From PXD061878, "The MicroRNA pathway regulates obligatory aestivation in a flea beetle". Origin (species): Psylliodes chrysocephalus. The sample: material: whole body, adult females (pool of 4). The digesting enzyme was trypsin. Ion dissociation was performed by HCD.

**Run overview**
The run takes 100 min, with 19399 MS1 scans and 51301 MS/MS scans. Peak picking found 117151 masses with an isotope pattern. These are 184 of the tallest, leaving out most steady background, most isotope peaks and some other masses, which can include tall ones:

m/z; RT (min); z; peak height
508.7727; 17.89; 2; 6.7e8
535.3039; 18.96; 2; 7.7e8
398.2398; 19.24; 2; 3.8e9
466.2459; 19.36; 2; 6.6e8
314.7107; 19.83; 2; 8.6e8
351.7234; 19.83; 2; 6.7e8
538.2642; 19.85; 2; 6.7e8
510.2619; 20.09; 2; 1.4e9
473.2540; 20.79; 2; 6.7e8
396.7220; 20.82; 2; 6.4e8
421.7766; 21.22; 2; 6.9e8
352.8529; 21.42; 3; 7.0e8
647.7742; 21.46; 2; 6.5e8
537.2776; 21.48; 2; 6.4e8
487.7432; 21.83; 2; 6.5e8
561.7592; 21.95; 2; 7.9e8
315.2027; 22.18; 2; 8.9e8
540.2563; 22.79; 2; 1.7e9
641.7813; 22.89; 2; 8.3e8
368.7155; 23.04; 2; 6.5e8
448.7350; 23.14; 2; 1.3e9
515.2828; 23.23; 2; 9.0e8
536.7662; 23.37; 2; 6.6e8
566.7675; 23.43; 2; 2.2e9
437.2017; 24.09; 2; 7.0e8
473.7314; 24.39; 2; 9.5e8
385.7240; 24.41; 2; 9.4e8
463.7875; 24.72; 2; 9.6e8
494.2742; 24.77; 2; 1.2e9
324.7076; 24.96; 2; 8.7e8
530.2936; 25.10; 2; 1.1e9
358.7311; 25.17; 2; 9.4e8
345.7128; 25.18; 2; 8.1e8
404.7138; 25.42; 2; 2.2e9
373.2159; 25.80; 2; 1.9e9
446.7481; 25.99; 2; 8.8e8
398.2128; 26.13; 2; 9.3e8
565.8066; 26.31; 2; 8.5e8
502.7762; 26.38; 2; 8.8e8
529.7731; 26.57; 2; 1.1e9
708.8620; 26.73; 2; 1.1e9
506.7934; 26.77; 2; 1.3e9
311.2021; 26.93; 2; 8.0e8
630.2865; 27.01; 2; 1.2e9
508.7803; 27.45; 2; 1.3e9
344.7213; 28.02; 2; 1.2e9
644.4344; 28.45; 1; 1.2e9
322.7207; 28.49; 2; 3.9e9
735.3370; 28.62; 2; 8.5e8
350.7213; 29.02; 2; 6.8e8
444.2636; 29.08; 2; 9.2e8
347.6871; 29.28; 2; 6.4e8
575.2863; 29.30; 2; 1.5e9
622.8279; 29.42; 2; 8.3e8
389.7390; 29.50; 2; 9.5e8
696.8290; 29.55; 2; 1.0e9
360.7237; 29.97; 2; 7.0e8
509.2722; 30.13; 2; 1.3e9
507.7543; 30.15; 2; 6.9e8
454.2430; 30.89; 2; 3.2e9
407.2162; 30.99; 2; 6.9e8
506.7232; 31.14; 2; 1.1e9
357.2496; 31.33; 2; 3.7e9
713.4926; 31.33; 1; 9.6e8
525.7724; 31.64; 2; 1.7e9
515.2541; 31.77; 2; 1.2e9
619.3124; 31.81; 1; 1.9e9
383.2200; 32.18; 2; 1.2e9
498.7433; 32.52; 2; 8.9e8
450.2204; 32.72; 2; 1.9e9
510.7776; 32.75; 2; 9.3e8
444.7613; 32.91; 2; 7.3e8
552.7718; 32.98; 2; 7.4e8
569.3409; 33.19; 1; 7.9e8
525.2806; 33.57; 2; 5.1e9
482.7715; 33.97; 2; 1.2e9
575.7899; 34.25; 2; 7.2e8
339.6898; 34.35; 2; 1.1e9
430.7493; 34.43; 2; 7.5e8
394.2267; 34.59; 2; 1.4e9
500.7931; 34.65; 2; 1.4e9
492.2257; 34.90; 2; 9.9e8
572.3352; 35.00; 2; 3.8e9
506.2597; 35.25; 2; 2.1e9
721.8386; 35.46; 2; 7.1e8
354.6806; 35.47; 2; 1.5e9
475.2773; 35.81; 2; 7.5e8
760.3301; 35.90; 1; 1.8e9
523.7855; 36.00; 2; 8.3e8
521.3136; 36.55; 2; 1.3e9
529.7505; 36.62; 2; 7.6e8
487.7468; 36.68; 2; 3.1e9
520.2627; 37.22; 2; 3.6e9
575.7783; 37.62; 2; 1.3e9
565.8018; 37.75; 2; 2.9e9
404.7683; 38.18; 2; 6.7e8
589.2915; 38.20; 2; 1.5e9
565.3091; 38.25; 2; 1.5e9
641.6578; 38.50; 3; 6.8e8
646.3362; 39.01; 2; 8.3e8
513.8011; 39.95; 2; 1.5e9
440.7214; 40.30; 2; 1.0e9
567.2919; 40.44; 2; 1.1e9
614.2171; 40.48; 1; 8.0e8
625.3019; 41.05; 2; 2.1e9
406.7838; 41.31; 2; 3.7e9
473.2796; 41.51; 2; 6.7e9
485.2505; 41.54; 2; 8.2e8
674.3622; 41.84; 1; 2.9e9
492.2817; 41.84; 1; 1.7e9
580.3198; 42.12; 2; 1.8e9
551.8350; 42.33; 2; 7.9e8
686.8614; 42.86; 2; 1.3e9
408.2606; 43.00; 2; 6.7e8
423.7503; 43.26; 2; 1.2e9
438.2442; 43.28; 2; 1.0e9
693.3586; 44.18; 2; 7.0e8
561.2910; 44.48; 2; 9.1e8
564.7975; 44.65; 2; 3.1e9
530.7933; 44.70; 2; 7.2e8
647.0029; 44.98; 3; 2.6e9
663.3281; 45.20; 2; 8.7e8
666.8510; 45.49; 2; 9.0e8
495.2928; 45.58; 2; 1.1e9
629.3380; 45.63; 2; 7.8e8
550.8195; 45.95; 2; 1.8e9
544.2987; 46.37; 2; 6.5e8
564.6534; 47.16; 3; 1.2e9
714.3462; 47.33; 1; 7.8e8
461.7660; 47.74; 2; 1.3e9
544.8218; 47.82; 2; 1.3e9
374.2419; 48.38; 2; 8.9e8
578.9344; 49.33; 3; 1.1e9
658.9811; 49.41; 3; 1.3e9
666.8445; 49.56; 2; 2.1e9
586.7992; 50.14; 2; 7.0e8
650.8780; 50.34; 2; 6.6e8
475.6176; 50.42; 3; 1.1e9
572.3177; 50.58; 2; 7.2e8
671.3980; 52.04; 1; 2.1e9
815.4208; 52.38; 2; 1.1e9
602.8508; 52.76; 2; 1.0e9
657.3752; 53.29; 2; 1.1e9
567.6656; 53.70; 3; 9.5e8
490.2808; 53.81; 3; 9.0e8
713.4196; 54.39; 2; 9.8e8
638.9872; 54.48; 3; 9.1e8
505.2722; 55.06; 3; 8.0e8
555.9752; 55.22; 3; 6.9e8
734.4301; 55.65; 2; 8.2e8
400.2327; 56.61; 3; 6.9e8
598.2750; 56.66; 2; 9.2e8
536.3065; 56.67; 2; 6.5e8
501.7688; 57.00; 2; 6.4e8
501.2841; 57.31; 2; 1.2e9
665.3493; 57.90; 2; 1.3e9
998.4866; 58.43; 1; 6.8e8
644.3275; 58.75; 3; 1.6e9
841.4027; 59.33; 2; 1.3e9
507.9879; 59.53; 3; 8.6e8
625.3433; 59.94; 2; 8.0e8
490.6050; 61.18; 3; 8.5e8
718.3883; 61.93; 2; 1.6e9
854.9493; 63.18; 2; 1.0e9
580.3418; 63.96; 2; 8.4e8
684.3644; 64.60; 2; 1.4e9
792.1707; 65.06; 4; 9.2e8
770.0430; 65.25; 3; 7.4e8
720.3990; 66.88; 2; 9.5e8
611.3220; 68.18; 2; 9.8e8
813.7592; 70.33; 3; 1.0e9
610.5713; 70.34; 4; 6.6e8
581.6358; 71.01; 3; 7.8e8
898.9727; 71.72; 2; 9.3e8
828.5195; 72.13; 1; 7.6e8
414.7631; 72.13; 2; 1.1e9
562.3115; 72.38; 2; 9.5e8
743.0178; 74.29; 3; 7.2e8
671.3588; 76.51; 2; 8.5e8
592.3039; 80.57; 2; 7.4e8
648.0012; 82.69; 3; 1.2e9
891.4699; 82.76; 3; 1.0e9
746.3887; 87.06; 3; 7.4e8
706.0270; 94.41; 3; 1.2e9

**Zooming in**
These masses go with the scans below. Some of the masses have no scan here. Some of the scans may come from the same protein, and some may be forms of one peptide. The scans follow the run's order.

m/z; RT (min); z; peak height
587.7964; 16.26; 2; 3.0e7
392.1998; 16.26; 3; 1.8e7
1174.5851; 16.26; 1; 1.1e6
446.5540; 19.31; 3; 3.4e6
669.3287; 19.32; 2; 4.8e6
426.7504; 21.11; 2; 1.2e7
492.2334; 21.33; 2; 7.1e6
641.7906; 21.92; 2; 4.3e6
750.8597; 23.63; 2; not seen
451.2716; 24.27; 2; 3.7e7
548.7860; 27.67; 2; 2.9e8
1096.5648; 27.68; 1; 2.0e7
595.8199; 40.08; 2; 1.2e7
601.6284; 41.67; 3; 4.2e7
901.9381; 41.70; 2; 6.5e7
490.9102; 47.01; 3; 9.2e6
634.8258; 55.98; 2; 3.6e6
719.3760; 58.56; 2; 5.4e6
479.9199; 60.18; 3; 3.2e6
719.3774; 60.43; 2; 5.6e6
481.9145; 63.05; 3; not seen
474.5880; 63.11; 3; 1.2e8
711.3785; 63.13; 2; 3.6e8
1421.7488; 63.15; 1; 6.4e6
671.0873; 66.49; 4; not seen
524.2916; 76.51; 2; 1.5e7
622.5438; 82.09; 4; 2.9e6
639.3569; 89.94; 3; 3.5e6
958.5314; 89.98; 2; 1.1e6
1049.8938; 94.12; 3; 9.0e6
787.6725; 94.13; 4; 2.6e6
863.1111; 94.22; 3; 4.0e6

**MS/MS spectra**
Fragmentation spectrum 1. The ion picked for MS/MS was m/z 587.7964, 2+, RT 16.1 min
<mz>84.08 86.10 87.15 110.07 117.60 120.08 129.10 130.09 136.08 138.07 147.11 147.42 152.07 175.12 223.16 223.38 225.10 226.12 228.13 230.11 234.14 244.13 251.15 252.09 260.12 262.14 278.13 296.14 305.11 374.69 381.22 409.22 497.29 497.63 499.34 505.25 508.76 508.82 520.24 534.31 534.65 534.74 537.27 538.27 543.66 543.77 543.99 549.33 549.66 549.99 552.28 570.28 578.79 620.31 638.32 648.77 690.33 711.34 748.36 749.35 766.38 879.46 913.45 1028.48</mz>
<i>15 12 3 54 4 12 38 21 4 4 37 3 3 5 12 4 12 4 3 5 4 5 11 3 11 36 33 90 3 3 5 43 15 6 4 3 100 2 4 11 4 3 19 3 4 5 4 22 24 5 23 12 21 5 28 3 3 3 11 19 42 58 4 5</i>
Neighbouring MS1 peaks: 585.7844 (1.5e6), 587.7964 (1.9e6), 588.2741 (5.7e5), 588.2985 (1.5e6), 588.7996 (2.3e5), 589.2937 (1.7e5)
Peptide candidates:
1) ASHIQTQFDK: 99%
Source protein: Uncharacterized protein (PSYICH_LOCUS665, A0A9P0CKB1)
Interpreted peaks: 508.76: y8^2, 296.14: b3, 879.46: y7, 110.07: immonium H, 409.22: b4, 766.38: b7, 129.10: y1-18, 147.11: y1, 262.14: y2, 278.13: b3-18, 638.32: b6, 552.28: y9^2, 578.79: parent-18^2, 130.09: y1-17, 749.35: b7-17, 537.27: b5, 84.08: immonium K-17, 223.16: internal HI-28, 225.10: internal SH, 120.08: immonium F, 86.10: immonium L/I, 251.15: internal HI, 748.36: b7-18, 620.31: b6-18, 381.22: a4, 244.13: y2-18, 230.11: internal QT, 543.77: y9-17^2, 1028.48: b9, 520.24: b5-17, 913.45: b8, 374.69: b7-18^2

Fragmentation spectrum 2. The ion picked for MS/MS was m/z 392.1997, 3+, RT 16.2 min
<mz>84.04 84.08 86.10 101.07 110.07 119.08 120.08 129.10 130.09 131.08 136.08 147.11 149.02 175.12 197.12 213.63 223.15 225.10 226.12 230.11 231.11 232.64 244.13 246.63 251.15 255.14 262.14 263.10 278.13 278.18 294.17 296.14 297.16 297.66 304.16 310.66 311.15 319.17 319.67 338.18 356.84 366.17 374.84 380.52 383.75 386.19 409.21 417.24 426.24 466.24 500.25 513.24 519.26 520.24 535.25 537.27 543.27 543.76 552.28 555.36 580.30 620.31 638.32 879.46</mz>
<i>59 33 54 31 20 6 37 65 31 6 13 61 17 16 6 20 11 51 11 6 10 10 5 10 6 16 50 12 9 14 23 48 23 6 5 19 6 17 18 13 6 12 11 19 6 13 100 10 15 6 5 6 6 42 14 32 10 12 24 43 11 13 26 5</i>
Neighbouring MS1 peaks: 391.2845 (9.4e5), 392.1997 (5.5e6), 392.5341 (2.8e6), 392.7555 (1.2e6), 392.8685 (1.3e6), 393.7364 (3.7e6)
Same neutral mass as scan 1, at another charge and at about the same time. Shared peaks include that scan's b3, b5, b6, y1, y2, y7 and y9^2.
Peptide candidates:
1) ASHIQTQFDK: 99%
Source protein: Uncharacterized protein (PSYICH_LOCUS665, A0A9P0CKB1)
Interpreted peaks: 409.21: y3, 129.10: y1-18, 147.11: y1, 84.04: immonium Q-17, 86.10: immonium L/I, 225.10: internal SH, 262.14: y2, 296.14: b3, 520.24: y4-17, 120.08: immonium F, 84.08: immonium K-17, 537.27: b5, 130.09: y1-17, 101.07: immonium Q, 638.32: b6, 552.28: y9^2, 110.07: immonium H, 310.66: b6-18^2, 319.67: b6^2, 620.31: b6-18, 338.18: internal SHI, 386.19: parent-18^3, 543.76: y9-17^2, 263.10: internal FD, 223.15: internal HI-28, 543.27: y9-18^2, 278.13: b3-18, 230.11: internal QT, 131.08: a2, 311.15: b6-17^2, 519.26: y4-18, 251.15: internal HI, 879.46: y7, 500.25: y8-17^2, 244.13: y2-18

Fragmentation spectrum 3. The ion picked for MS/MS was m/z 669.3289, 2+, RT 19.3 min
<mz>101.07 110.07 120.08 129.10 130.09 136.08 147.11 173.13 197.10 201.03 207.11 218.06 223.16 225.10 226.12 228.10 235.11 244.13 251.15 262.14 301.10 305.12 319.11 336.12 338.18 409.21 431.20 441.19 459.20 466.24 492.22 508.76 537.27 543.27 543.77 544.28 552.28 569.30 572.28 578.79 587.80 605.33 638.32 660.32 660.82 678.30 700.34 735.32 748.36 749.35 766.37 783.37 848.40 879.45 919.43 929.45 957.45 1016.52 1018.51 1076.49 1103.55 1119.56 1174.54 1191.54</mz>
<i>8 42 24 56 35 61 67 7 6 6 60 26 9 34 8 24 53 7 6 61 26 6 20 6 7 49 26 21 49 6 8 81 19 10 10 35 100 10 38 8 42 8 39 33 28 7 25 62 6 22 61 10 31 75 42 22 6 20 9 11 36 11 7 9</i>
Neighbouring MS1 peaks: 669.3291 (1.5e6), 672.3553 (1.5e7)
Compared with scan 1, the neutral mass is about 163.07 Da heavier. The peaks in common include scan 1's y1, y2, y7, y8^2 and y9^2. Shifted by that mass: that scan's b3 to 459.20 (b4 here), b4 to 572.28 (b5 here), b5 to 700.34 (b6 here), b7 to 929.45 (b8 here), b9 to 1191.54 (b10 here).
Peptide candidates:
1) YASHIQTQFDK: 99%
Source protein: Uncharacterized protein (PSYICH_LOCUS665, A0A9P0CKB1)
Interpreted peaks: 552.28: y9^2, 508.76: y8^2, 879.45: y7, 147.11: y1, 136.08: immonium Y, 766.37: y6, 262.14: y2, 207.11: a2, 129.10: y1-18, 235.11: b2, 459.20: b4, 409.21: y3, 587.80: y10^2, 110.07: immonium H, 638.32: y5, 572.28: b5, 1103.55: y9, 130.09: y1-17, 225.10: internal SH, 660.32: parent-18^2, 660.82: parent-17^2, 431.20: a4, 700.34: b6, 120.08: immonium F, 749.35: y6-17, 929.45: b8, 441.19: b4-18, 1016.52: y8, 537.27: y4, 543.77: y9-17^2, 783.37: b7-18, 543.27: y9-18^2, 1191.54: b10, 223.16: internal HI-28, 101.07: immonium Q, 578.79: y10-18^2, 244.13: y2-18, 338.18: internal SHI, 197.10: internal SH-28, 466.24: internal SHIQ, 251.15: internal HI, 748.36: y6-18

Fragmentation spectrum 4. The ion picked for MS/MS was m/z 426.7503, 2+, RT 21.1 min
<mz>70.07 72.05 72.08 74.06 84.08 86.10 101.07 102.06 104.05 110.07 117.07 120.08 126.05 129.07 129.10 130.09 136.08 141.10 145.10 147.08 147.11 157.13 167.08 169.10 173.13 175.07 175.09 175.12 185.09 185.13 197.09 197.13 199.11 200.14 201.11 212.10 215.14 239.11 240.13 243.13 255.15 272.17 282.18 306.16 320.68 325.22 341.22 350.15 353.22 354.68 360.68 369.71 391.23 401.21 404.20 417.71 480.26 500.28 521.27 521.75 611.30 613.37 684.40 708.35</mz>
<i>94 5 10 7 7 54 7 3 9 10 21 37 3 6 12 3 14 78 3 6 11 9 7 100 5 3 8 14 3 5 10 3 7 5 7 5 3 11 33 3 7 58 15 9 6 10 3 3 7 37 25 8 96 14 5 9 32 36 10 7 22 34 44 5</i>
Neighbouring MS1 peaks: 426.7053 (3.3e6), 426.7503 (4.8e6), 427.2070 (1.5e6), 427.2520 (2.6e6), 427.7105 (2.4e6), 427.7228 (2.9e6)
Peptide candidates:
1) APALVEPR: 99%
Source protein: Uncharacterized protein (PSYICH_LOCUS665, A0A9P0CKB1)
Interpreted peaks: 169.10: b2, 391.23: y7^2, 70.07: immonium P, 141.10: a2, 272.17: y2, 86.10: immonium L/I, 684.40: y6, 500.28: y4, 613.37: y5, 240.13: b3, 282.18: internal PAL, 175.12: y1, 401.21: y3, 325.22: a4, 72.08: immonium V, 157.13: internal AL-28, 353.22: b4, 255.15: y2-17, 185.13: internal AL, 102.06: immonium E

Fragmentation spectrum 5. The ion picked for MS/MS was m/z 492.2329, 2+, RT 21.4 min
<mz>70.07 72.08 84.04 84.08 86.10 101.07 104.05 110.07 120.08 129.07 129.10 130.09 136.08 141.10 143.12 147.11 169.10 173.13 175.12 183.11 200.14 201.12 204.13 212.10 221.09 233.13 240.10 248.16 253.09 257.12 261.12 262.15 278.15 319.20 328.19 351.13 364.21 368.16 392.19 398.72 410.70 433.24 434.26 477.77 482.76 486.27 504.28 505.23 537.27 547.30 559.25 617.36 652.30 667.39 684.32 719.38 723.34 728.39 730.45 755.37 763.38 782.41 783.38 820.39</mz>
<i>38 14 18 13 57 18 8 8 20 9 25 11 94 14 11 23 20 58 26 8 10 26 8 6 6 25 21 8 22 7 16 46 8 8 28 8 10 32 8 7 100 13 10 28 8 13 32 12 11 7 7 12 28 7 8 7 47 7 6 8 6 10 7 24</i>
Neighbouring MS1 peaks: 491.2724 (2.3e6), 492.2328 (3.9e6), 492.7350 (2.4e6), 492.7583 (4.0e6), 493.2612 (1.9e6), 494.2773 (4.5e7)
Peptide candidates:
1) YPAFQDSR: 99%
Source protein: Alpha-soluble NSF attachment protein (PSYICH_LOCUS4331, A0A9P0CQM7)
Interpreted peaks: 410.70: y7^2, 136.08: immonium Y, 723.34: y6, 262.15: y2, 70.07: immonium P, 652.30: y5, 175.12: y1, 233.13: a2, 820.39: y7, 120.08: immonium F, 101.07: immonium Q, 84.04: immonium Q-17, 261.12: b2, 505.23: y4, 559.25: internal PAFQD

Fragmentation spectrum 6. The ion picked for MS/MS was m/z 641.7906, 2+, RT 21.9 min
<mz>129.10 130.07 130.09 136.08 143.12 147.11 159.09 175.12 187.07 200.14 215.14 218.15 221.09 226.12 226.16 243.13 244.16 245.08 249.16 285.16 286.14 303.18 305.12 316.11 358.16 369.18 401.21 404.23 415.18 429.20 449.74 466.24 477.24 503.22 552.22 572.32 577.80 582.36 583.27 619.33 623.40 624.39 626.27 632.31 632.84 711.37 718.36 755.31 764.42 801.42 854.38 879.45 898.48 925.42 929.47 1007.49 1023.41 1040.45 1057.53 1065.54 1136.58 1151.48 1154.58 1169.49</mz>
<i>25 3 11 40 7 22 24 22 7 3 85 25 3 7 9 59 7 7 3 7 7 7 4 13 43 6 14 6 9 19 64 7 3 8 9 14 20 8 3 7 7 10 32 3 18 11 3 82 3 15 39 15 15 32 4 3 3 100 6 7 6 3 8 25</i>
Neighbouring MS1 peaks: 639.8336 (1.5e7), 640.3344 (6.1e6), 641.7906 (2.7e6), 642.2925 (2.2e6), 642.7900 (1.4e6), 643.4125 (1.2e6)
Peptide candidates:
1) IEDAVEC(+57.02)YQR: 99%
Source protein: Alpha-soluble NSF attachment protein (PSYICH_LOCUS4331, A0A9P0CQM7)
Interpreted peaks: 1040.45: y8, 215.14: a2, 755.31: y5, 243.13: b2, 358.16: b3, 136.08: immonium Y, 854.38: y6, 626.27: y4, 925.42: y7, 1169.49: y9, 175.12: y1, 429.20: b4, 316.11: internal EDA, 415.18: internal EDAV, 303.18: y2, 466.24: y3, 187.07: internal DA, 286.14: internal DAV, 245.08: internal ED, 1023.41: y8-17, 1151.48: y9-18

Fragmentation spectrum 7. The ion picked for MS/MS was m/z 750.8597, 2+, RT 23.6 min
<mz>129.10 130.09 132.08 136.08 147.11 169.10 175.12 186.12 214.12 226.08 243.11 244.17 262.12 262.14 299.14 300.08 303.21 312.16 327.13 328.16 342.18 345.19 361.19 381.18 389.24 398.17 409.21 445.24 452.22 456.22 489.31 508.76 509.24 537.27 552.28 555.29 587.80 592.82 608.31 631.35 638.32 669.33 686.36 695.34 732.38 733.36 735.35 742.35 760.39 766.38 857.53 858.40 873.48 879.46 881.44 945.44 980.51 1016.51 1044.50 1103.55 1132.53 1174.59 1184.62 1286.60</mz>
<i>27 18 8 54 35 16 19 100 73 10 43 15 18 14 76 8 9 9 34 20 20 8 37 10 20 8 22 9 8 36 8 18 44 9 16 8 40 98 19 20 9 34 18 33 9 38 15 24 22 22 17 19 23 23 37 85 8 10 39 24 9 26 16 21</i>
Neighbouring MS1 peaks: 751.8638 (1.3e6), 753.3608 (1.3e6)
Relative to scan 3, this peptide measures about 163.06 Da heavier. The peaks in common include that scan's y5, y6, y7, y8, y8^2, y9, y9^2 and y10^2. Moved by the same mass: scan 3's b2 to 398.17 (b3 here), b5 to 735.35 (b6 here).
Peptide candidates:
1) YYASHIQTQFDK: 99%
Source protein: Uncharacterized protein (PSYICH_LOCUS665, A0A9P0CKB1)
Interpreted peaks: 299.14: a2, 136.08: immonium Y, 587.80: y10^2, 147.11: y1, 669.33: y11^2, 327.13: b2, 129.10: y1-18, 1174.59: y10, 742.35: parent-17^2, 1103.55: y9, 879.46: y7, 766.38: y6, 409.21: y3, 508.76: y8^2, 130.09: y1-17, 552.28: y9^2, 735.35: b6, 262.14: y2, 1016.51: y8, 638.32: y5, 537.27: y4, 398.17: b3
Probable second peptide in the scan: DSDPDVIENVDRK [z=2] - 303.21: y2, 631.35: y5, 760.39: y6, 873.48: y7, 1184.62: y10

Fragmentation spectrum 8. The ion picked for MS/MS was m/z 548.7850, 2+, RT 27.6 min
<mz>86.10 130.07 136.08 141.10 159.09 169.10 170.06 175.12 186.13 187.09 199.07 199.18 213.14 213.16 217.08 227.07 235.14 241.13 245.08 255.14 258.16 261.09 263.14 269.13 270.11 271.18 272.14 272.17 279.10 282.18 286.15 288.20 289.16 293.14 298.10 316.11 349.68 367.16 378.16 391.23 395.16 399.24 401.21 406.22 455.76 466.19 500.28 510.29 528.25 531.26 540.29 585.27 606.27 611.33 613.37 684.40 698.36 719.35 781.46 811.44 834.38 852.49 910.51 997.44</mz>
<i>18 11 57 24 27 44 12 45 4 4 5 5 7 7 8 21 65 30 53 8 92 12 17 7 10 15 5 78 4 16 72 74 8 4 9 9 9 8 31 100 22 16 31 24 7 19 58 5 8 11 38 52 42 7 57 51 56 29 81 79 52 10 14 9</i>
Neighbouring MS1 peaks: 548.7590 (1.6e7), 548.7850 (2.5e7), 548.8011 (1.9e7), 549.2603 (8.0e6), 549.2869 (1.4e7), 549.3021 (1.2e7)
Against scan 4, this peptide measures about 244.07 Da heavier. Recurring here: scan 4's y1, y2, y3, y4, y5, y6 and y7^2.
Peptide candidates:
1) EDAPALVEPR: 99%
Source protein: Uncharacterized protein (PSYICH_LOCUS665, A0A9P0CKB1)
Interpreted peaks: 391.23: y7^2, 781.46: y7, 272.17: y2, 500.28: y4, 613.37: y5, 245.08: b2, 684.40: y6, 175.12: y1, 401.21: y3, 395.16: b4-18, 227.07: b2-18, 466.19: b5-18, 86.10: immonium L/I, 282.18: internal PAL, 852.49: y8, 298.10: b3-18, 316.11: b3, 255.14: y2-17, 217.08: a2, 510.29: internal PALVE

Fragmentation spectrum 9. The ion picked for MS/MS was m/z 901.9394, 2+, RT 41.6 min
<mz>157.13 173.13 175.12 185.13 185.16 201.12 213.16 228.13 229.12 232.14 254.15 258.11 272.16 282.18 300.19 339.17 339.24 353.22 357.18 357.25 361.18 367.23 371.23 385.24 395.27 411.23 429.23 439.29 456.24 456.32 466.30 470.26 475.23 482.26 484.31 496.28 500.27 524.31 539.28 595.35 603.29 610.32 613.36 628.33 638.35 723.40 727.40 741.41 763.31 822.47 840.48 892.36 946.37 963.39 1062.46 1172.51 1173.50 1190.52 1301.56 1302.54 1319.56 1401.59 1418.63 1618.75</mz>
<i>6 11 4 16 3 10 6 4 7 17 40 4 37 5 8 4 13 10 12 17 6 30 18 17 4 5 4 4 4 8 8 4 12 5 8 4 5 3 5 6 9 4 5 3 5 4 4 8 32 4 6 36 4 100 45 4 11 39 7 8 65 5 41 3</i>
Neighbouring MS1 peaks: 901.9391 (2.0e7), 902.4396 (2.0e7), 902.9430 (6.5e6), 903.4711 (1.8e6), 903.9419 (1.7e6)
Peptide candidates:
1) LASIVEQVAEC(+57.02)QNEGR: 99%
Source protein: Uncharacterized protein (PSYICH_LOCUS665, A0A9P0CKB1)
Interpreted peaks: 963.39: y8, 1319.56: y11, 1062.46: y9, 1418.63: y12, 254.15: b3-18, 1190.52: y10, 272.16: b3, 892.36: y7, 763.31: y6, 367.23: b4-18, 371.23: internal ASIV, 232.14: y2, 385.24: b4, 357.25: a4, 185.13: b2, 475.23: y4, 357.18: internal VEQ, 173.13: internal SI-28, 1173.50: y10-17, 201.12: internal SI, 603.29: y5, 466.30: b5-18, 741.41: b7, 1302.54: y11-17, 456.32: a5, 484.31: b5, 300.19: internal SIV, 1301.56: y11-18, 229.12: internal VE, 840.48: b8, 213.16: internal IV, 157.13: a2, 595.35: b6-18, 361.18: y3, 613.36: b6, 1401.59: y12-17, 282.18: internal SIV-18, 1172.51: y10-18, 258.11: internal EQ, 946.37: y8-17, 175.12: y1, 723.40: b7-18, 456.24: internal VEQV, 822.47: b8-18, 429.23: internal SIVE, 339.17: internal VEQ-18, 470.26: internal IVEQ, 228.13: internal QV, 185.16: internal IV-28, 1618.75: y14

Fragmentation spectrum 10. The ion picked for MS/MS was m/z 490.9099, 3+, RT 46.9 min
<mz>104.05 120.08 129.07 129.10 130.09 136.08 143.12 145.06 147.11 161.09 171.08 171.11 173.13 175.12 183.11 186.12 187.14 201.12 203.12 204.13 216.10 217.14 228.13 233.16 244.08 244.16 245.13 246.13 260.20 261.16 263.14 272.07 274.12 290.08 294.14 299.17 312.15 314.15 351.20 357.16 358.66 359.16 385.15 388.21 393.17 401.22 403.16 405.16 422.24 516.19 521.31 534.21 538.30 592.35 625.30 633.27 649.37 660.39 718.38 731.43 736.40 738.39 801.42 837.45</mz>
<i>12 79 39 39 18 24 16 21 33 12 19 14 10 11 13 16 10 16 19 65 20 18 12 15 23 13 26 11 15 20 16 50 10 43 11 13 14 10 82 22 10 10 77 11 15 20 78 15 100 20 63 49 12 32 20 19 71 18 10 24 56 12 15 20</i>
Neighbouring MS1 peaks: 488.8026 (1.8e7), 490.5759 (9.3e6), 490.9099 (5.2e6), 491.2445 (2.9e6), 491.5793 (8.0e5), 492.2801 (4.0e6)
Peptide candidates:
1) EC(+57.02)IMVTSGAVAFGK with an M+1 precursor: 99%
Source protein: Uncharacterized protein (PSYICH_LOCUS665, A0A9P0CKB1)
Interpreted peaks: 422.24: y4, 351.20: y3, 120.08: immonium F, 403.16: b3, 385.15: b3-18, 649.37: y7, 204.13: y2, 521.31: y5, 736.40: y8, 272.07: b2-18, 534.21: b4, 290.08: b2, 129.10: y1-18, 129.07: internal GA, 147.11: y1, 592.35: y6, 245.13: internal IM, 145.06: internal SG, 216.10: internal SGA, 516.19: b4-18, 837.45: y9, 261.16: y5^2, 633.27: b5, 130.09: y1-17, 217.14: internal IM-28, 143.12: internal AV-28, 201.12: internal VT, 186.12: y2-18, 405.16: internal C(+57.02)IM, 171.11: internal AV, 299.17: internal GAVA, 183.11: internal VT-18, 228.13: internal GAV, 104.05: immonium M, 246.13: internal C(+57.02)I-28, 173.13: internal VT-28, 274.12: internal C(+57.02)I

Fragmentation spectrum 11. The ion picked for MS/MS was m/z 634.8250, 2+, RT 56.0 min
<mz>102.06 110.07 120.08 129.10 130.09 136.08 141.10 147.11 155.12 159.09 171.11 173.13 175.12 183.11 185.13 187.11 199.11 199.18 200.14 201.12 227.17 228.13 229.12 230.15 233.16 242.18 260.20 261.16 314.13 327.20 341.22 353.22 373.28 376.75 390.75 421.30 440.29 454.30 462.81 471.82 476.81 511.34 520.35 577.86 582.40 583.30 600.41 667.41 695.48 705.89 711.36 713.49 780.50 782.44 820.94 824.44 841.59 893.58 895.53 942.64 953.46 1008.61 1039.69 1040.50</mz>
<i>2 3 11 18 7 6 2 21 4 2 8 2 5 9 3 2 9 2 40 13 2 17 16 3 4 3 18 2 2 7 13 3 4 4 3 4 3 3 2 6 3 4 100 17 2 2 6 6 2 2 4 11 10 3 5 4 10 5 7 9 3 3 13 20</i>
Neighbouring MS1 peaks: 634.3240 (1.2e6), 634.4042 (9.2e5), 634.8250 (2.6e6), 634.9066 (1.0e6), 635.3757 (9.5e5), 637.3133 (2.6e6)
Peptide candidates:
1) NISEIQNFFR with an M+1 precursor: 70%
Source protein: Large proline-rich protein BAG6 (PSYICH_LOCUS6434, A0A9P0G8W4), if the peptide is right
Interpreted peaks: 200.14: a2, 228.13: b2, 120.08: immonium F, 175.12: y1, 711.36: y5, 824.44: y6, 583.30: y4, 102.06: immonium E

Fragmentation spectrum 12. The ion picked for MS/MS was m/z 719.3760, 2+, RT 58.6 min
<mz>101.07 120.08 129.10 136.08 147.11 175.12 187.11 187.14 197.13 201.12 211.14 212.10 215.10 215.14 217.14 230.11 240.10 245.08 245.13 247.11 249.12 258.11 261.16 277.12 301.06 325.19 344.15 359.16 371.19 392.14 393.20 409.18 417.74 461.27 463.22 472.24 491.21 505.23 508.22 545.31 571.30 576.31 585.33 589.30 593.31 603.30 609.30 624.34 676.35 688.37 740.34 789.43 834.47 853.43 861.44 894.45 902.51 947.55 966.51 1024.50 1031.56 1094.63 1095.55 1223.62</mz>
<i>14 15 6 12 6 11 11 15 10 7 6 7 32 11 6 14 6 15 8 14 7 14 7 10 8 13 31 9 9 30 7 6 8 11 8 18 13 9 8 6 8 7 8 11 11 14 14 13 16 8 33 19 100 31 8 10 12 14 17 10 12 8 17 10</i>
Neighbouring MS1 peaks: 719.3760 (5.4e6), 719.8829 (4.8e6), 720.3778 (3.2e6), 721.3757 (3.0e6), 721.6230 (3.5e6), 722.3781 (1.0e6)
Peptide candidates:
1) LTQELLMSLSM(+15.99)R: 75%
2) LTQELLM(+15.99)SLSMR: 25%
Source protein: Uncharacterized protein (PSYICH_LOCUS665, A0A9P0CKB1)
Interpreted peaks for the first candidate: 740.34: y6, 853.43: y7, 789.43: y7-64, 472.24: b4, 1095.55: y9, 966.51: y8, 676.35: y6-64, 187.14: a2, 603.30: y10-18^2, 609.30: y5, 101.07: immonium Q, 325.19: b3-18, 1031.56: y9-64, 902.51: y8-64, 175.12: y1, 215.14: b2, 1223.62: y10, 197.13: b2-18, 359.16: internal TQE, 371.19: internal QEL, 585.33: b5, 409.18: y3

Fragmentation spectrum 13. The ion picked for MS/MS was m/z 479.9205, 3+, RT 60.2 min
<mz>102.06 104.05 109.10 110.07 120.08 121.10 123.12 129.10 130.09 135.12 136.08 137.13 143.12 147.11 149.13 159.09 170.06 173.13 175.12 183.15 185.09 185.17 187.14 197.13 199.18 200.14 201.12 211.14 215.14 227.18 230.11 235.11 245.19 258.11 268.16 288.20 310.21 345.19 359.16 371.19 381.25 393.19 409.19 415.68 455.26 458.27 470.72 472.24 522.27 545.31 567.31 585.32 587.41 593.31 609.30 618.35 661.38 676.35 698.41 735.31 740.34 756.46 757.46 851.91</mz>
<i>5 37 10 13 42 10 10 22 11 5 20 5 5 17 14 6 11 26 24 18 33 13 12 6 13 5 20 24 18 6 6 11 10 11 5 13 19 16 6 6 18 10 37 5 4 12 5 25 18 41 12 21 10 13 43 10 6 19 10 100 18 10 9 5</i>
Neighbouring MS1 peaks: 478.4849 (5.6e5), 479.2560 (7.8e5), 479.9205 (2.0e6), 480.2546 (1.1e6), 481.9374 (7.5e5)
Peptide candidates:
1) LTQELLMSLSM(+15.99)R: 99%
Source protein: Uncharacterized protein (PSYICH_LOCUS665, A0A9P0CKB1)
Interpreted peaks: 609.30: y5, 545.31: y5-64, 104.05: immonium M, 409.19: y3, 472.24: b4, 175.12: y1, 585.32: b5, 676.35: y6-64, 740.34: y6, 215.14: b2, 522.27: y4, 345.19: y3-64, 458.27: y4-64, 567.31: b5-18, 187.14: a2, 698.41: b6, 359.16: internal TQE, 197.13: b2-18, 371.19: internal QEL, 102.06: immonium E

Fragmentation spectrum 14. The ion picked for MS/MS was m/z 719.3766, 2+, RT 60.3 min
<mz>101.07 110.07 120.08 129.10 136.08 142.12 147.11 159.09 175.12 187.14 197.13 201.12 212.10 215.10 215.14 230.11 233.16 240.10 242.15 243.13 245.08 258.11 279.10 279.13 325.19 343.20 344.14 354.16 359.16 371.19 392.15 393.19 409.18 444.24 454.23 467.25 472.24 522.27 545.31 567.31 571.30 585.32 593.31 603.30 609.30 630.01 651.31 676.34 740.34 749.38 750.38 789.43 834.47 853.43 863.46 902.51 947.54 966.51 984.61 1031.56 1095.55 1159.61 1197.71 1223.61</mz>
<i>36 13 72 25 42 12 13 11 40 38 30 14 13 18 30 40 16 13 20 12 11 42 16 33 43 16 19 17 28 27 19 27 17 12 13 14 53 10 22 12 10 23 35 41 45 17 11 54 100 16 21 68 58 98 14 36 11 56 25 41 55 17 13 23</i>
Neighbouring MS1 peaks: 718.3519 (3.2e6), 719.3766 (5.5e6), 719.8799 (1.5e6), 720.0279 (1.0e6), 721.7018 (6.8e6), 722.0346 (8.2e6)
The same neutral mass as scan 13, at another charge and at about the same time. Recurring here: that scan's b2, b4, b5, y1, y3, y4, y5 and y6.
Peptide candidates:
1) LTQELLMSLSM(+15.99)R: 95%
Source protein: Uncharacterized protein (PSYICH_LOCUS665, A0A9P0CKB1)
Interpreted peaks: 740.34: y6, 853.43: y7, 789.43: y7-64, 966.51: y8, 1095.55: y9, 676.34: y6-64, 472.24: b4, 609.30: y5, 325.19: b3-18, 258.11: internal QE, 1031.56: y9-64, 603.30: y10-18^2, 230.11: internal TQ, 175.12: y1, 187.14: a2, 902.51: y8-64, 101.07: immonium Q, 197.13: b2-18, 215.14: b2, 359.16: internal TQE, 371.19: internal QEL, 1223.61: y10, 585.32: b5, 545.31: y5-64, 1159.61: y10-64, 409.18: y3, 343.20: b3, 201.12: internal SL, 240.10: internal QE-18, 212.10: internal TQ-18, 454.23: b4-18, 444.24: a4, 567.31: b5-18, 243.13: internal EL, 522.27: y4

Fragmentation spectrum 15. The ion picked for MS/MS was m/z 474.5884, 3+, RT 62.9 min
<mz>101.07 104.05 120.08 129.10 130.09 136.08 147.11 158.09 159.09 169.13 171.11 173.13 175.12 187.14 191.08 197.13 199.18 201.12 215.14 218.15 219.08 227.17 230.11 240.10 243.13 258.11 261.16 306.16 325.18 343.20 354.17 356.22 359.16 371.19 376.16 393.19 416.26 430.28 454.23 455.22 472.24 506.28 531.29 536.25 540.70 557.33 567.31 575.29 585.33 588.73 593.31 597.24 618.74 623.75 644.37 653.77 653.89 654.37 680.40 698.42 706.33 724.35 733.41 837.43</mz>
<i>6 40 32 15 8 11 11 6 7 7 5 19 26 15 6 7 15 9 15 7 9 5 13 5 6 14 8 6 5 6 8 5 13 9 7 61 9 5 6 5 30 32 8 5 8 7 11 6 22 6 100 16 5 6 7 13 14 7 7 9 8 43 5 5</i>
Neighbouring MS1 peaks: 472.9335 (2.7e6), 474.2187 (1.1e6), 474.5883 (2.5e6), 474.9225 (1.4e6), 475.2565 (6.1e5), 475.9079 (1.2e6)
Compared with scan 14, the neutral mass is about 16.00 Da lighter. Shared peaks include that scan's b2, b3, b4, b5 and y1. Moved by the same mass: that scan's y3 to 393.19, y4 to 506.28, y5 to 593.31, y6 to 724.35, y7 to 837.43.
Peptide candidates:
1) LTQELLMSLSMR: 99%
Source protein: Uncharacterized protein (PSYICH_LOCUS665, A0A9P0CKB1)
Interpreted peaks: 593.31: y5, 393.19: y3, 724.35: y6, 104.05: immonium M, 506.28: y4, 472.24: b4, 175.12: y1, 585.33: b5, 173.13: internal SL-28, 215.14: b2, 187.14: a2, 199.18: internal LL-28, 258.11: internal QE, 359.16: internal TQE, 230.11: internal TQ, 567.31: b5-18, 201.12: internal SL, 371.19: internal QEL, 219.08: internal MS, 354.17: y6-17^2, 706.33: y6-18, 376.16: y3-17, 557.33: a5, 680.40: b6-18, 197.13: b2-18, 243.13: internal EL, 454.23: b4-18, 575.29: y5-18, 306.16: y2, 158.09: y1-17, 101.07: immonium Q, 191.08: internal MS-28, 343.20: b3, 325.18: b3-18, 837.43: y7, 227.17: internal LL, 356.22: internal ELL, 455.22: b4-17, 240.10: internal QE-18

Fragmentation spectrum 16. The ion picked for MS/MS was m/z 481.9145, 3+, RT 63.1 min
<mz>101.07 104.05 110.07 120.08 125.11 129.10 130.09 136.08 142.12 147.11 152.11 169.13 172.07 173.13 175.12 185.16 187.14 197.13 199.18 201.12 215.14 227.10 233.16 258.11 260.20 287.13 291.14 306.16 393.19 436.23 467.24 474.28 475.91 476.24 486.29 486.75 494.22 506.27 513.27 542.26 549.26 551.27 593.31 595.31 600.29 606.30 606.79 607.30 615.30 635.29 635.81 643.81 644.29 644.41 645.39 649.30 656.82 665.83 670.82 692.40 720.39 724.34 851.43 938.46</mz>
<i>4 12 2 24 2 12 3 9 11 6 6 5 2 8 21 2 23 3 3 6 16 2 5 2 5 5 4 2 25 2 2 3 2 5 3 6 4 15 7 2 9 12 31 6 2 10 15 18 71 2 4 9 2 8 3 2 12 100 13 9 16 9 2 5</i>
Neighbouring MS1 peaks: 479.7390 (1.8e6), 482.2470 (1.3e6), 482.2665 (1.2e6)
Relative to scan 15, this peptide measures about 21.98 Da heavier. Recurring here: scan 15's b2, y1, y2, y3, y4, y5 and y6. Moved by the same mass: scan 15's b4 to 494.22, b5 to 607.30.
Peptide candidates:
1) LTQELLMSLSMR with a sodium ion in place of a proton (+21.982 Da) (unlocalised): 90%
Source protein: Uncharacterized protein (PSYICH_LOCUS665, A0A9P0CKB1)
Interpreted peaks: 665.83: y11^2, 615.30: y10^2, 593.31: y5, 393.19: y3, 187.14: a2, 175.12: y1, 607.30: b5, 215.14: b2, 720.39: b6, 506.27: y4, 606.79: y10-17^2, 656.82: y11-18^2, 551.27: y9^2, 104.05: immonium M, 606.30: y10-18^2, 724.34: y6, 692.40: a6, 173.13: internal SL-28, 201.12: internal SL, 476.24: parent-17^3, 938.46: b8, 494.22: b4, 101.07: immonium Q, 197.13: b2-18, 306.16: y2, 475.91: parent-18^3, 851.43: b7

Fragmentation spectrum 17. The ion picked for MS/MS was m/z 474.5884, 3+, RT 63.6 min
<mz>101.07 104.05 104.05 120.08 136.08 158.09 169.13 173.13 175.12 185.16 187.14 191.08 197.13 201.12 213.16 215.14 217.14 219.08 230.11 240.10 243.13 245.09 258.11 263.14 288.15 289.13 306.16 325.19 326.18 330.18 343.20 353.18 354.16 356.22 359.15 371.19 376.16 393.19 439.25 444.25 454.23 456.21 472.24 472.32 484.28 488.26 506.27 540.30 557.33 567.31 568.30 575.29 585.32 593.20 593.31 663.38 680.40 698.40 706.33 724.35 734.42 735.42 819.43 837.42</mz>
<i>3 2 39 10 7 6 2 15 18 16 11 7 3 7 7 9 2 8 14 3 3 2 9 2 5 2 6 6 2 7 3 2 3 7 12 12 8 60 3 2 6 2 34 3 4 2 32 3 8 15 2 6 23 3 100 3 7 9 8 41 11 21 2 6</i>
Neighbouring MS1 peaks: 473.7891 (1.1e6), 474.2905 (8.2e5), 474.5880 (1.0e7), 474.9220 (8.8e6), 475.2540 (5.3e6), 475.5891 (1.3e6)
The same precursor as scan 15. Recurring here: that scan's b5, y1, y2, y3, y4, y5, y6 and y7.
Peptide candidates:
1) LTQELLMSLSMR: 99%
Source protein: Uncharacterized protein (PSYICH_LOCUS665, A0A9P0CKB1)
Interpreted peaks: 593.31: y5, 393.19: y3, 724.35: y6, 104.05: immonium M, 472.24: b4, 506.27: y4, 585.32: b5, 175.12: y1, 173.13: internal SL-28, 567.31: b5-18, 230.11: internal TQ, 359.15: internal TQE, 371.19: internal QEL, 187.14: a2, 215.14: b2, 698.40: b6, 258.11: internal QE, 219.08: internal MS, 376.16: y3-17, 706.33: y6-18, 557.33: a5, 191.08: internal MS-28, 201.12: internal SL, 356.22: internal ELL, 680.40: b6-18, 306.16: y2, 575.29: y5-18, 454.23: b4-18, 325.19: b3-18, 837.42: y7, 158.09: y1-17, 288.15: y5-18^2, 197.13: b2-18, 243.13: internal EL, 354.16: y6-17^2, 240.10: internal QE-18, 343.20: b3, 101.07: immonium Q, 353.18: internal QEL-18, 568.30: b5-17, 488.26: y4-18, 444.25: a4, 819.43: y7-18, 289.13: y2-17

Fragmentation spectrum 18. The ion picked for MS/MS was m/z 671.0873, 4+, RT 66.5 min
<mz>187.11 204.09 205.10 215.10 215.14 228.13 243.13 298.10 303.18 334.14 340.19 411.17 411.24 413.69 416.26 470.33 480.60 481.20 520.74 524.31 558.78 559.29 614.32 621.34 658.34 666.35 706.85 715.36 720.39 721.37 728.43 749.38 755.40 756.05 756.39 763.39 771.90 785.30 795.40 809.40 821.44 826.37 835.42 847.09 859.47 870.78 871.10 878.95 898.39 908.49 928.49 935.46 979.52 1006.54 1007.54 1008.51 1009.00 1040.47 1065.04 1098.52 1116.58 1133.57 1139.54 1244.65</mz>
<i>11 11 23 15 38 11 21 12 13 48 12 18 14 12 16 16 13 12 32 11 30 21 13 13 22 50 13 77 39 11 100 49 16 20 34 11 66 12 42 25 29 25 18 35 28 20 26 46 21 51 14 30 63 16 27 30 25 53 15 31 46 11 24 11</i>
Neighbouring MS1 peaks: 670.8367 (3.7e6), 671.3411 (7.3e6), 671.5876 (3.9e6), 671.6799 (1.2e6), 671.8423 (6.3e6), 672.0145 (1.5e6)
Peptide candidates:
1) AALC(+57.02)HLC(+57.02)VDVLNAQHAIESYIQR: 99%
Source protein: Alpha-soluble NSF attachment protein (PSYICH_LOCUS4331, A0A9P0CQM7)
Interpreted peaks: 715.36: y12^2, 771.90: y13^2, 979.52: y8, 1040.47: b9, 908.49: y7, 666.35: b6, 878.95: y15^2, 1116.58: y9, 795.40: y6, 215.14: internal IE-28, 847.09: y21^3, 756.39: y19^3+i, 520.74: b9^2, 935.46: b17-17^2, 558.78: y9^2, 821.44: y14^2, 826.37: b7, 809.40: y20^3, 1139.54: b10, 658.34: y11^2, 243.13: internal IE, 756.05: y19^3, 870.78: y22^3, 416.26: y3, 215.10: internal VD, 1065.04: y18^2, 928.49: y16^2, 614.32: y10-17^2, 706.85: y12-17^2, 303.18: y2, 413.69: b7^2, 298.10: internal C(+57.02)H, 763.39: y13-17^2, 1244.65: y10, 228.13: internal LN, 1133.57: y19^2, 187.11: internal VD-28

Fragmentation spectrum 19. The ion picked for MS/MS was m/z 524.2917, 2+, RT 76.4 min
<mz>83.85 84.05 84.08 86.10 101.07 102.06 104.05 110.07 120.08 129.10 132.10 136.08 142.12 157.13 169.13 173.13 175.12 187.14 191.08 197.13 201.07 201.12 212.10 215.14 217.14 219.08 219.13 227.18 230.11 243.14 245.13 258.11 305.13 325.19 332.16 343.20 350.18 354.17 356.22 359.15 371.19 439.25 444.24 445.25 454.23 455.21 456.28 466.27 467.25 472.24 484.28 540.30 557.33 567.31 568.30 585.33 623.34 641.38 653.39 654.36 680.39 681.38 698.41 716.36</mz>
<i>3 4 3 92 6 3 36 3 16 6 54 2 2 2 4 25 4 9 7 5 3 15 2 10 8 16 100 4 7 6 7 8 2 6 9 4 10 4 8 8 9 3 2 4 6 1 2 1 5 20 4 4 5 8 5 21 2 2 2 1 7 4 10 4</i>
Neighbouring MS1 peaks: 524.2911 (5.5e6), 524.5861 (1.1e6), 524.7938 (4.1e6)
Compared with scan 15, this peptide measures about 374.17 Da lighter. The peaks in common include scan 15's b2, b3, b4 and b5. Shifted by that mass: that scan's y4 to 132.10 (y1 here), y5 to 219.13 (y2 here), y6 to 350.18 (y3 here).
Peptide candidates:
1) LTQELLMSL: 99%
Source protein: Uncharacterized protein (PSYICH_LOCUS665, A0A9P0CKB1)
Interpreted peaks: 219.13: y2, 86.10: immonium L/I, 132.10: y1, 104.05: immonium M, 585.33: b5, 472.24: b4, 219.08: internal MS, 201.12: y2-18, 215.14: b2, 350.18: y3, 698.41: b6, 371.19: internal QEL, 187.14: a2, 332.16: y3-18, 258.11: internal QE, 359.15: internal TQE, 356.22: internal ELL, 217.14: internal LM-28, 567.31: b5-18, 191.08: internal MS-28, 230.11: internal TQ, 680.39: b6-18, 245.13: internal LM, 454.23: b4-18, 325.19: b3-18, 243.14: internal EL, 101.07: immonium Q, 557.33: a5, 568.30: b5-17, 197.13: b2-18, 84.05: immonium E-18, 484.28: internal QELL, 227.18: internal LL, 681.38: b6-17, 343.20: b3, 445.25: y4-18, 102.06: immonium E, 201.07: internal MS-18, 444.24: a4, 212.10: internal TQ-18, 455.21: b4-17

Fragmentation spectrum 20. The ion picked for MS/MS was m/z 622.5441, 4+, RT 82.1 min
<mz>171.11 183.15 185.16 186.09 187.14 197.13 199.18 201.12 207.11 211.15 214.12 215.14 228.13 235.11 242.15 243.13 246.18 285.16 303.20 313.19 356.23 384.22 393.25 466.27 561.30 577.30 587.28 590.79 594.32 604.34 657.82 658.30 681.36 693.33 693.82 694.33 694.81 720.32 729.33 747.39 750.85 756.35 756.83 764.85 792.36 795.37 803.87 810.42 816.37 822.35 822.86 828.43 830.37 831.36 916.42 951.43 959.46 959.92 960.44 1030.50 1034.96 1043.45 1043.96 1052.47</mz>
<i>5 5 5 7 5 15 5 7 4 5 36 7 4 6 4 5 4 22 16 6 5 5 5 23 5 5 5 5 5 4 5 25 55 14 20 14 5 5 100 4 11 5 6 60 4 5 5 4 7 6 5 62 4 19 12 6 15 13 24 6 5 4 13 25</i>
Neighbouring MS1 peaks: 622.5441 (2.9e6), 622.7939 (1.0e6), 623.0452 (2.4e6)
Peptide candidates:
1) AAAAVGQSGLMSLYDAMFSQYGVK with a sodium ion in place of a proton (+21.982 Da); the site is not settled: 90%
Source protein: Uncharacterized protein (PSYICH_LOCUS665, A0A9P0CKB1)
Interpreted peaks: 828.43: y7, 681.36: y6, 214.12: b3, 1052.47: y19^2, 466.27: y4, 285.16: b4, 831.36: y14^2, 303.20: y3, 959.46: y8, 959.92: y17^2, 1043.96: y19-17^2, 916.42: y16^2, 201.12: internal SL, 186.09: internal GQ, 951.43: y17-17^2, 235.11: internal FS, 756.83: y13-18^2, 313.19: internal AAAV, 1030.50: y9, 822.35: y14-18^2, 594.32: y5, 171.11: internal AV, 822.86: y14-17^2, 356.23: a5, 577.30: y5-17, 384.22: b5, 810.42: y7-18, 246.18: y2, 228.13: internal AVG, 242.15: internal AAV, 207.11: internal FS-28, 1043.45: y19-18^2

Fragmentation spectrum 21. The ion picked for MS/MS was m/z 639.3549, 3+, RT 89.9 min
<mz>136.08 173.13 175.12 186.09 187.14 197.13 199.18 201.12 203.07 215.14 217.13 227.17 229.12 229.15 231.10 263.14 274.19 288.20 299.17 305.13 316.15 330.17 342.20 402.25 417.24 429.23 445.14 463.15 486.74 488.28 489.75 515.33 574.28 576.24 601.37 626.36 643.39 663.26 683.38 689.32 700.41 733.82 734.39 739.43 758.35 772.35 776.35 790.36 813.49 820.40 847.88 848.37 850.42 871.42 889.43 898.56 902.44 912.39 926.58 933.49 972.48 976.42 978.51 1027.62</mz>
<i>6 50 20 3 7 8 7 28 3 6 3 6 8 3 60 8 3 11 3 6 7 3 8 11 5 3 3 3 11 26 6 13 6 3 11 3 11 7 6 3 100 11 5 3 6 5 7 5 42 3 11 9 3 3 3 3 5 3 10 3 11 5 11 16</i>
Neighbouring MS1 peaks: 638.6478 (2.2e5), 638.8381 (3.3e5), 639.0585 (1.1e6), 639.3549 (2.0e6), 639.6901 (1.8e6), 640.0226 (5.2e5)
Peptide candidates:
1) TVEMSDLLTLLGQLQVR: 99%
Source protein: Large proline-rich protein BAG6 (PSYICH_LOCUS6434, A0A9P0G8W4)
Interpreted peaks: 700.41: y6, 173.13: a2, 813.49: y7, 201.12: b2, 175.12: y1, 1027.62: y9, 515.33: y4, 643.39: y5, 402.25: y3, 972.48: b9-18, 926.58: y8, 342.20: internal DLL, 197.13: internal LT-18, 229.12: internal VE, 199.18: internal LL-28, 776.35: b7, 663.26: b6, 316.15: internal SDL, 187.14: internal LT-28, 758.35: b7-18, 227.17: internal LL, 215.14: internal LT, 683.38: y6-17, 871.42: b8-18, 330.17: b3, 274.19: y2, 203.07: internal SD, 889.43: b8, 186.09: internal GQ, 626.36: y5-17, 463.15: internal EMSD, 429.23: internal SDLL

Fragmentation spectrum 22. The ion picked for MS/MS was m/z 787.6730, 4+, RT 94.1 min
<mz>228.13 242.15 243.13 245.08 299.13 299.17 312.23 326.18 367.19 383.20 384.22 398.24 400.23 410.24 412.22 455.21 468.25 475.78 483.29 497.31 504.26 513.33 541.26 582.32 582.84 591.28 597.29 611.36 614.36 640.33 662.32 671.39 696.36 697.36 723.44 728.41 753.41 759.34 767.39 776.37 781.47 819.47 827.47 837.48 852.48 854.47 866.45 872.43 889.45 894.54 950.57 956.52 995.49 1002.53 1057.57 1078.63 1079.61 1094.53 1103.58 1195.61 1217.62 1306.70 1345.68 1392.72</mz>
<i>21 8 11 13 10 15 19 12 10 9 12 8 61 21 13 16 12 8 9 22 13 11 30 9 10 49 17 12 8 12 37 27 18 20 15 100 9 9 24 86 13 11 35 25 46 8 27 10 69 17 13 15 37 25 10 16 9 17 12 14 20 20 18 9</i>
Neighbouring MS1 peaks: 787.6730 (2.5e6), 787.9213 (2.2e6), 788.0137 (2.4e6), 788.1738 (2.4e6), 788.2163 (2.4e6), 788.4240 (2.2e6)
Peptide candidates:
1) VIVPSNIEPIDEVLNAVQNTLLNASNNTR: 90%
Source protein: Large proline-rich protein BAG6 (PSYICH_LOCUS6434, A0A9P0G8W4)
Interpreted peaks: 776.37: y7, 889.45: y8, 591.28: y5, 852.48: b8, 662.32: y6, 541.26: internal PSNIE, 1002.53: y9, 1217.62: y11, 1306.70: b12, 312.23: b3, 1345.68: y12, 455.21: internal EPID, 299.17: internal LNA, 723.44: b7, 504.26: y4, 412.22: internal PSNI, 1103.58: y10, 299.13: internal PSN, 759.34: y7-17, 398.24: internal VLNA

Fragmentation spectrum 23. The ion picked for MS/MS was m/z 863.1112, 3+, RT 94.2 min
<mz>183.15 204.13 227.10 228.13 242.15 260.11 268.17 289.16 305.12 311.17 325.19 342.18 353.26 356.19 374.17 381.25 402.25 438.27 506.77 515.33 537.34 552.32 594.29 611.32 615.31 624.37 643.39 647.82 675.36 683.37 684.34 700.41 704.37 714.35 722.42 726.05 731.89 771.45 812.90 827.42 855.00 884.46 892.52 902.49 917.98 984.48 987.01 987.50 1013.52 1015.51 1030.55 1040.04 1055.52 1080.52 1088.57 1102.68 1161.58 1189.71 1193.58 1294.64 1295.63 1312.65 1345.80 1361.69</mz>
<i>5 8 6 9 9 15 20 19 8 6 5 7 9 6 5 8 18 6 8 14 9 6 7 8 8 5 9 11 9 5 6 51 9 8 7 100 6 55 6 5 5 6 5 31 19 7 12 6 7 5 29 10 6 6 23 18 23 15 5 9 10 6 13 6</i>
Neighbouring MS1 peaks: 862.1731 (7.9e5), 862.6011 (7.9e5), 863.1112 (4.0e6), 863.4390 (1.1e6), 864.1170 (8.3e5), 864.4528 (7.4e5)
Peptide candidates:
1) GALNGPTPEFLQSLMQMAGQIINR with an M+1 precursor: 99%
Source protein: Large proline-rich protein BAG6 (PSYICH_LOCUS6434, A0A9P0G8W4)
Interpreted peaks: 771.45: y7, 700.41: y6, 902.49: y8, 1030.55: y9, 1161.58: y10, 289.16: y2, 402.25: y3, 260.11: internal MQ, 515.33: y4, 1295.63: b13-17, 228.13: internal LN, 1294.64: b13-18, 242.15: b3, 611.32: b7, 615.31: internal PEFLQ, 1013.52: y9-17, 594.29: b7-17, 984.48: b10, 1361.69: y12, 356.19: b4, 1312.65: b13, 227.10: internal PE, 374.17: internal PEF

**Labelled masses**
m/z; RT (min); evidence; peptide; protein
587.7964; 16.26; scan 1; ASHIQTQFDK; Uncharacterized protein (A0A9P0CKB1)
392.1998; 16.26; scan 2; ASHIQTQFDK; Uncharacterized protein (A0A9P0CKB1)
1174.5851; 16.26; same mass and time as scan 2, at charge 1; ASHIQTQFDK; Uncharacterized protein (A0A9P0CKB1)
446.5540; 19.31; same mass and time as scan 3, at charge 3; YASHIQTQFDK; Uncharacterized protein (A0A9P0CKB1)
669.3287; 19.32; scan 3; YASHIQTQFDK; Uncharacterized protein (A0A9P0CKB1)
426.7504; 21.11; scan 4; APALVEPR; Uncharacterized protein (A0A9P0CKB1)
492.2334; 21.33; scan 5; YPAFQDSR; Alpha-soluble NSF attachment protein (A0A9P0CQM7)
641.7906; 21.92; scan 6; IEDAVEC(+57.02)YQR; Alpha-soluble NSF attachment protein (A0A9P0CQM7)
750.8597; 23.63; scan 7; YYASHIQTQFDK; Uncharacterized protein (A0A9P0CKB1)
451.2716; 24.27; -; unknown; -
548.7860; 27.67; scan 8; EDAPALVEPR; Uncharacterized protein (A0A9P0CKB1)
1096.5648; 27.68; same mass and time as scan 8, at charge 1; EDAPALVEPR; Uncharacterized protein (A0A9P0CKB1)
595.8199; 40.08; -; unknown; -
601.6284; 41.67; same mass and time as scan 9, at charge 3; LASIVEQVAEC(+57.02)QNEGR; Uncharacterized protein (A0A9P0CKB1)
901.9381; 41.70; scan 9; LASIVEQVAEC(+57.02)QNEGR; Uncharacterized protein (A0A9P0CKB1)
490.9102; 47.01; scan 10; EC(+57.02)IMVTSGAVAFGK with an M+1 precursor; Uncharacterized protein (A0A9P0CKB1)
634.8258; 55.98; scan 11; NISEIQNFFR with an M+1 precursor (uncertain); Large proline-rich protein BAG6 (A0A9P0G8W4), if the peptide is right
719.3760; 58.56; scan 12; LTQELLMSLSM(+15.99)R (site uncertain); Uncharacterized protein (A0A9P0CKB1)
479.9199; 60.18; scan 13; LTQELLMSLSM(+15.99)R; Uncharacterized protein (A0A9P0CKB1)
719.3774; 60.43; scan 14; LTQELLMSLSM(+15.99)R; Uncharacterized protein (A0A9P0CKB1)
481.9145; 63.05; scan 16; LTQELLMSLSMR + a sodium ion in place of a proton (+21.982 Da) (site open); Uncharacterized protein (A0A9P0CKB1)
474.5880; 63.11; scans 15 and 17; LTQELLMSLSMR; Uncharacterized protein (A0A9P0CKB1)
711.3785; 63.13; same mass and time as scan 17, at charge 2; LTQELLMSLSMR; Uncharacterized protein (A0A9P0CKB1)
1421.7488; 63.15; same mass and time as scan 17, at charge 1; LTQELLMSLSMR; Uncharacterized protein (A0A9P0CKB1)
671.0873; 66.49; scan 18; AALC(+57.02)HLC(+57.02)VDVLNAQHAIESYIQR; Alpha-soluble NSF attachment protein (A0A9P0CQM7)
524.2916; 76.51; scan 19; LTQELLMSL; Uncharacterized protein (A0A9P0CKB1)
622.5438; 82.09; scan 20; AAAAVGQSGLMSLYDAMFSQYGVK plus a sodium ion in place of a proton (+21.982 Da), site not determined; Uncharacterized protein (A0A9P0CKB1)
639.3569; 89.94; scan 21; TVEMSDLLTLLGQLQVR; Large proline-rich protein BAG6 (A0A9P0G8W4)
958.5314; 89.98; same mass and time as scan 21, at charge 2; TVEMSDLLTLLGQLQVR; Large proline-rich protein BAG6 (A0A9P0G8W4)
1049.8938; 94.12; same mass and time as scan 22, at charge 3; VIVPSNIEPIDEVLNAVQNTLLNASNNTR; Large proline-rich protein BAG6 (A0A9P0G8W4)
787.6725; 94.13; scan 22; VIVPSNIEPIDEVLNAVQNTLLNASNNTR; Large proline-rich protein BAG6 (A0A9P0G8W4)
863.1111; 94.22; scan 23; GALNGPTPEFLQSLMQMAGQIINR with an M+1 precursor; Large proline-rich protein BAG6 (A0A9P0G8W4)

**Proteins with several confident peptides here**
- Scans 1, 2, 3, 4, 7, 8, 9, 10, 12, 13, 14, 15, 16, 17, 19 and 20: 10 peptides of Uncharacterized protein (PSYICH_LOCUS665, A0A9P0CKB1). These scans cover residues 32-43, 88-117, 120-131 and 142-175 of its 661 residues.
- Scans 5, 6 and 18: 3 peptides of Alpha-soluble NSF attachment protein (PSYICH_LOCUS4331, A0A9P0CQM7). These scans cover residues 35-44 and 206-236 of its 291 residues.
- Scans 21, 22 and 23: 3 peptides of Large proline-rich protein BAG6 (PSYICH_LOCUS6434, A0A9P0G8W4). These scans cover residues 186-214, 274-290 and 554-577 of its 1193 residues. Scan 11 may belong here too.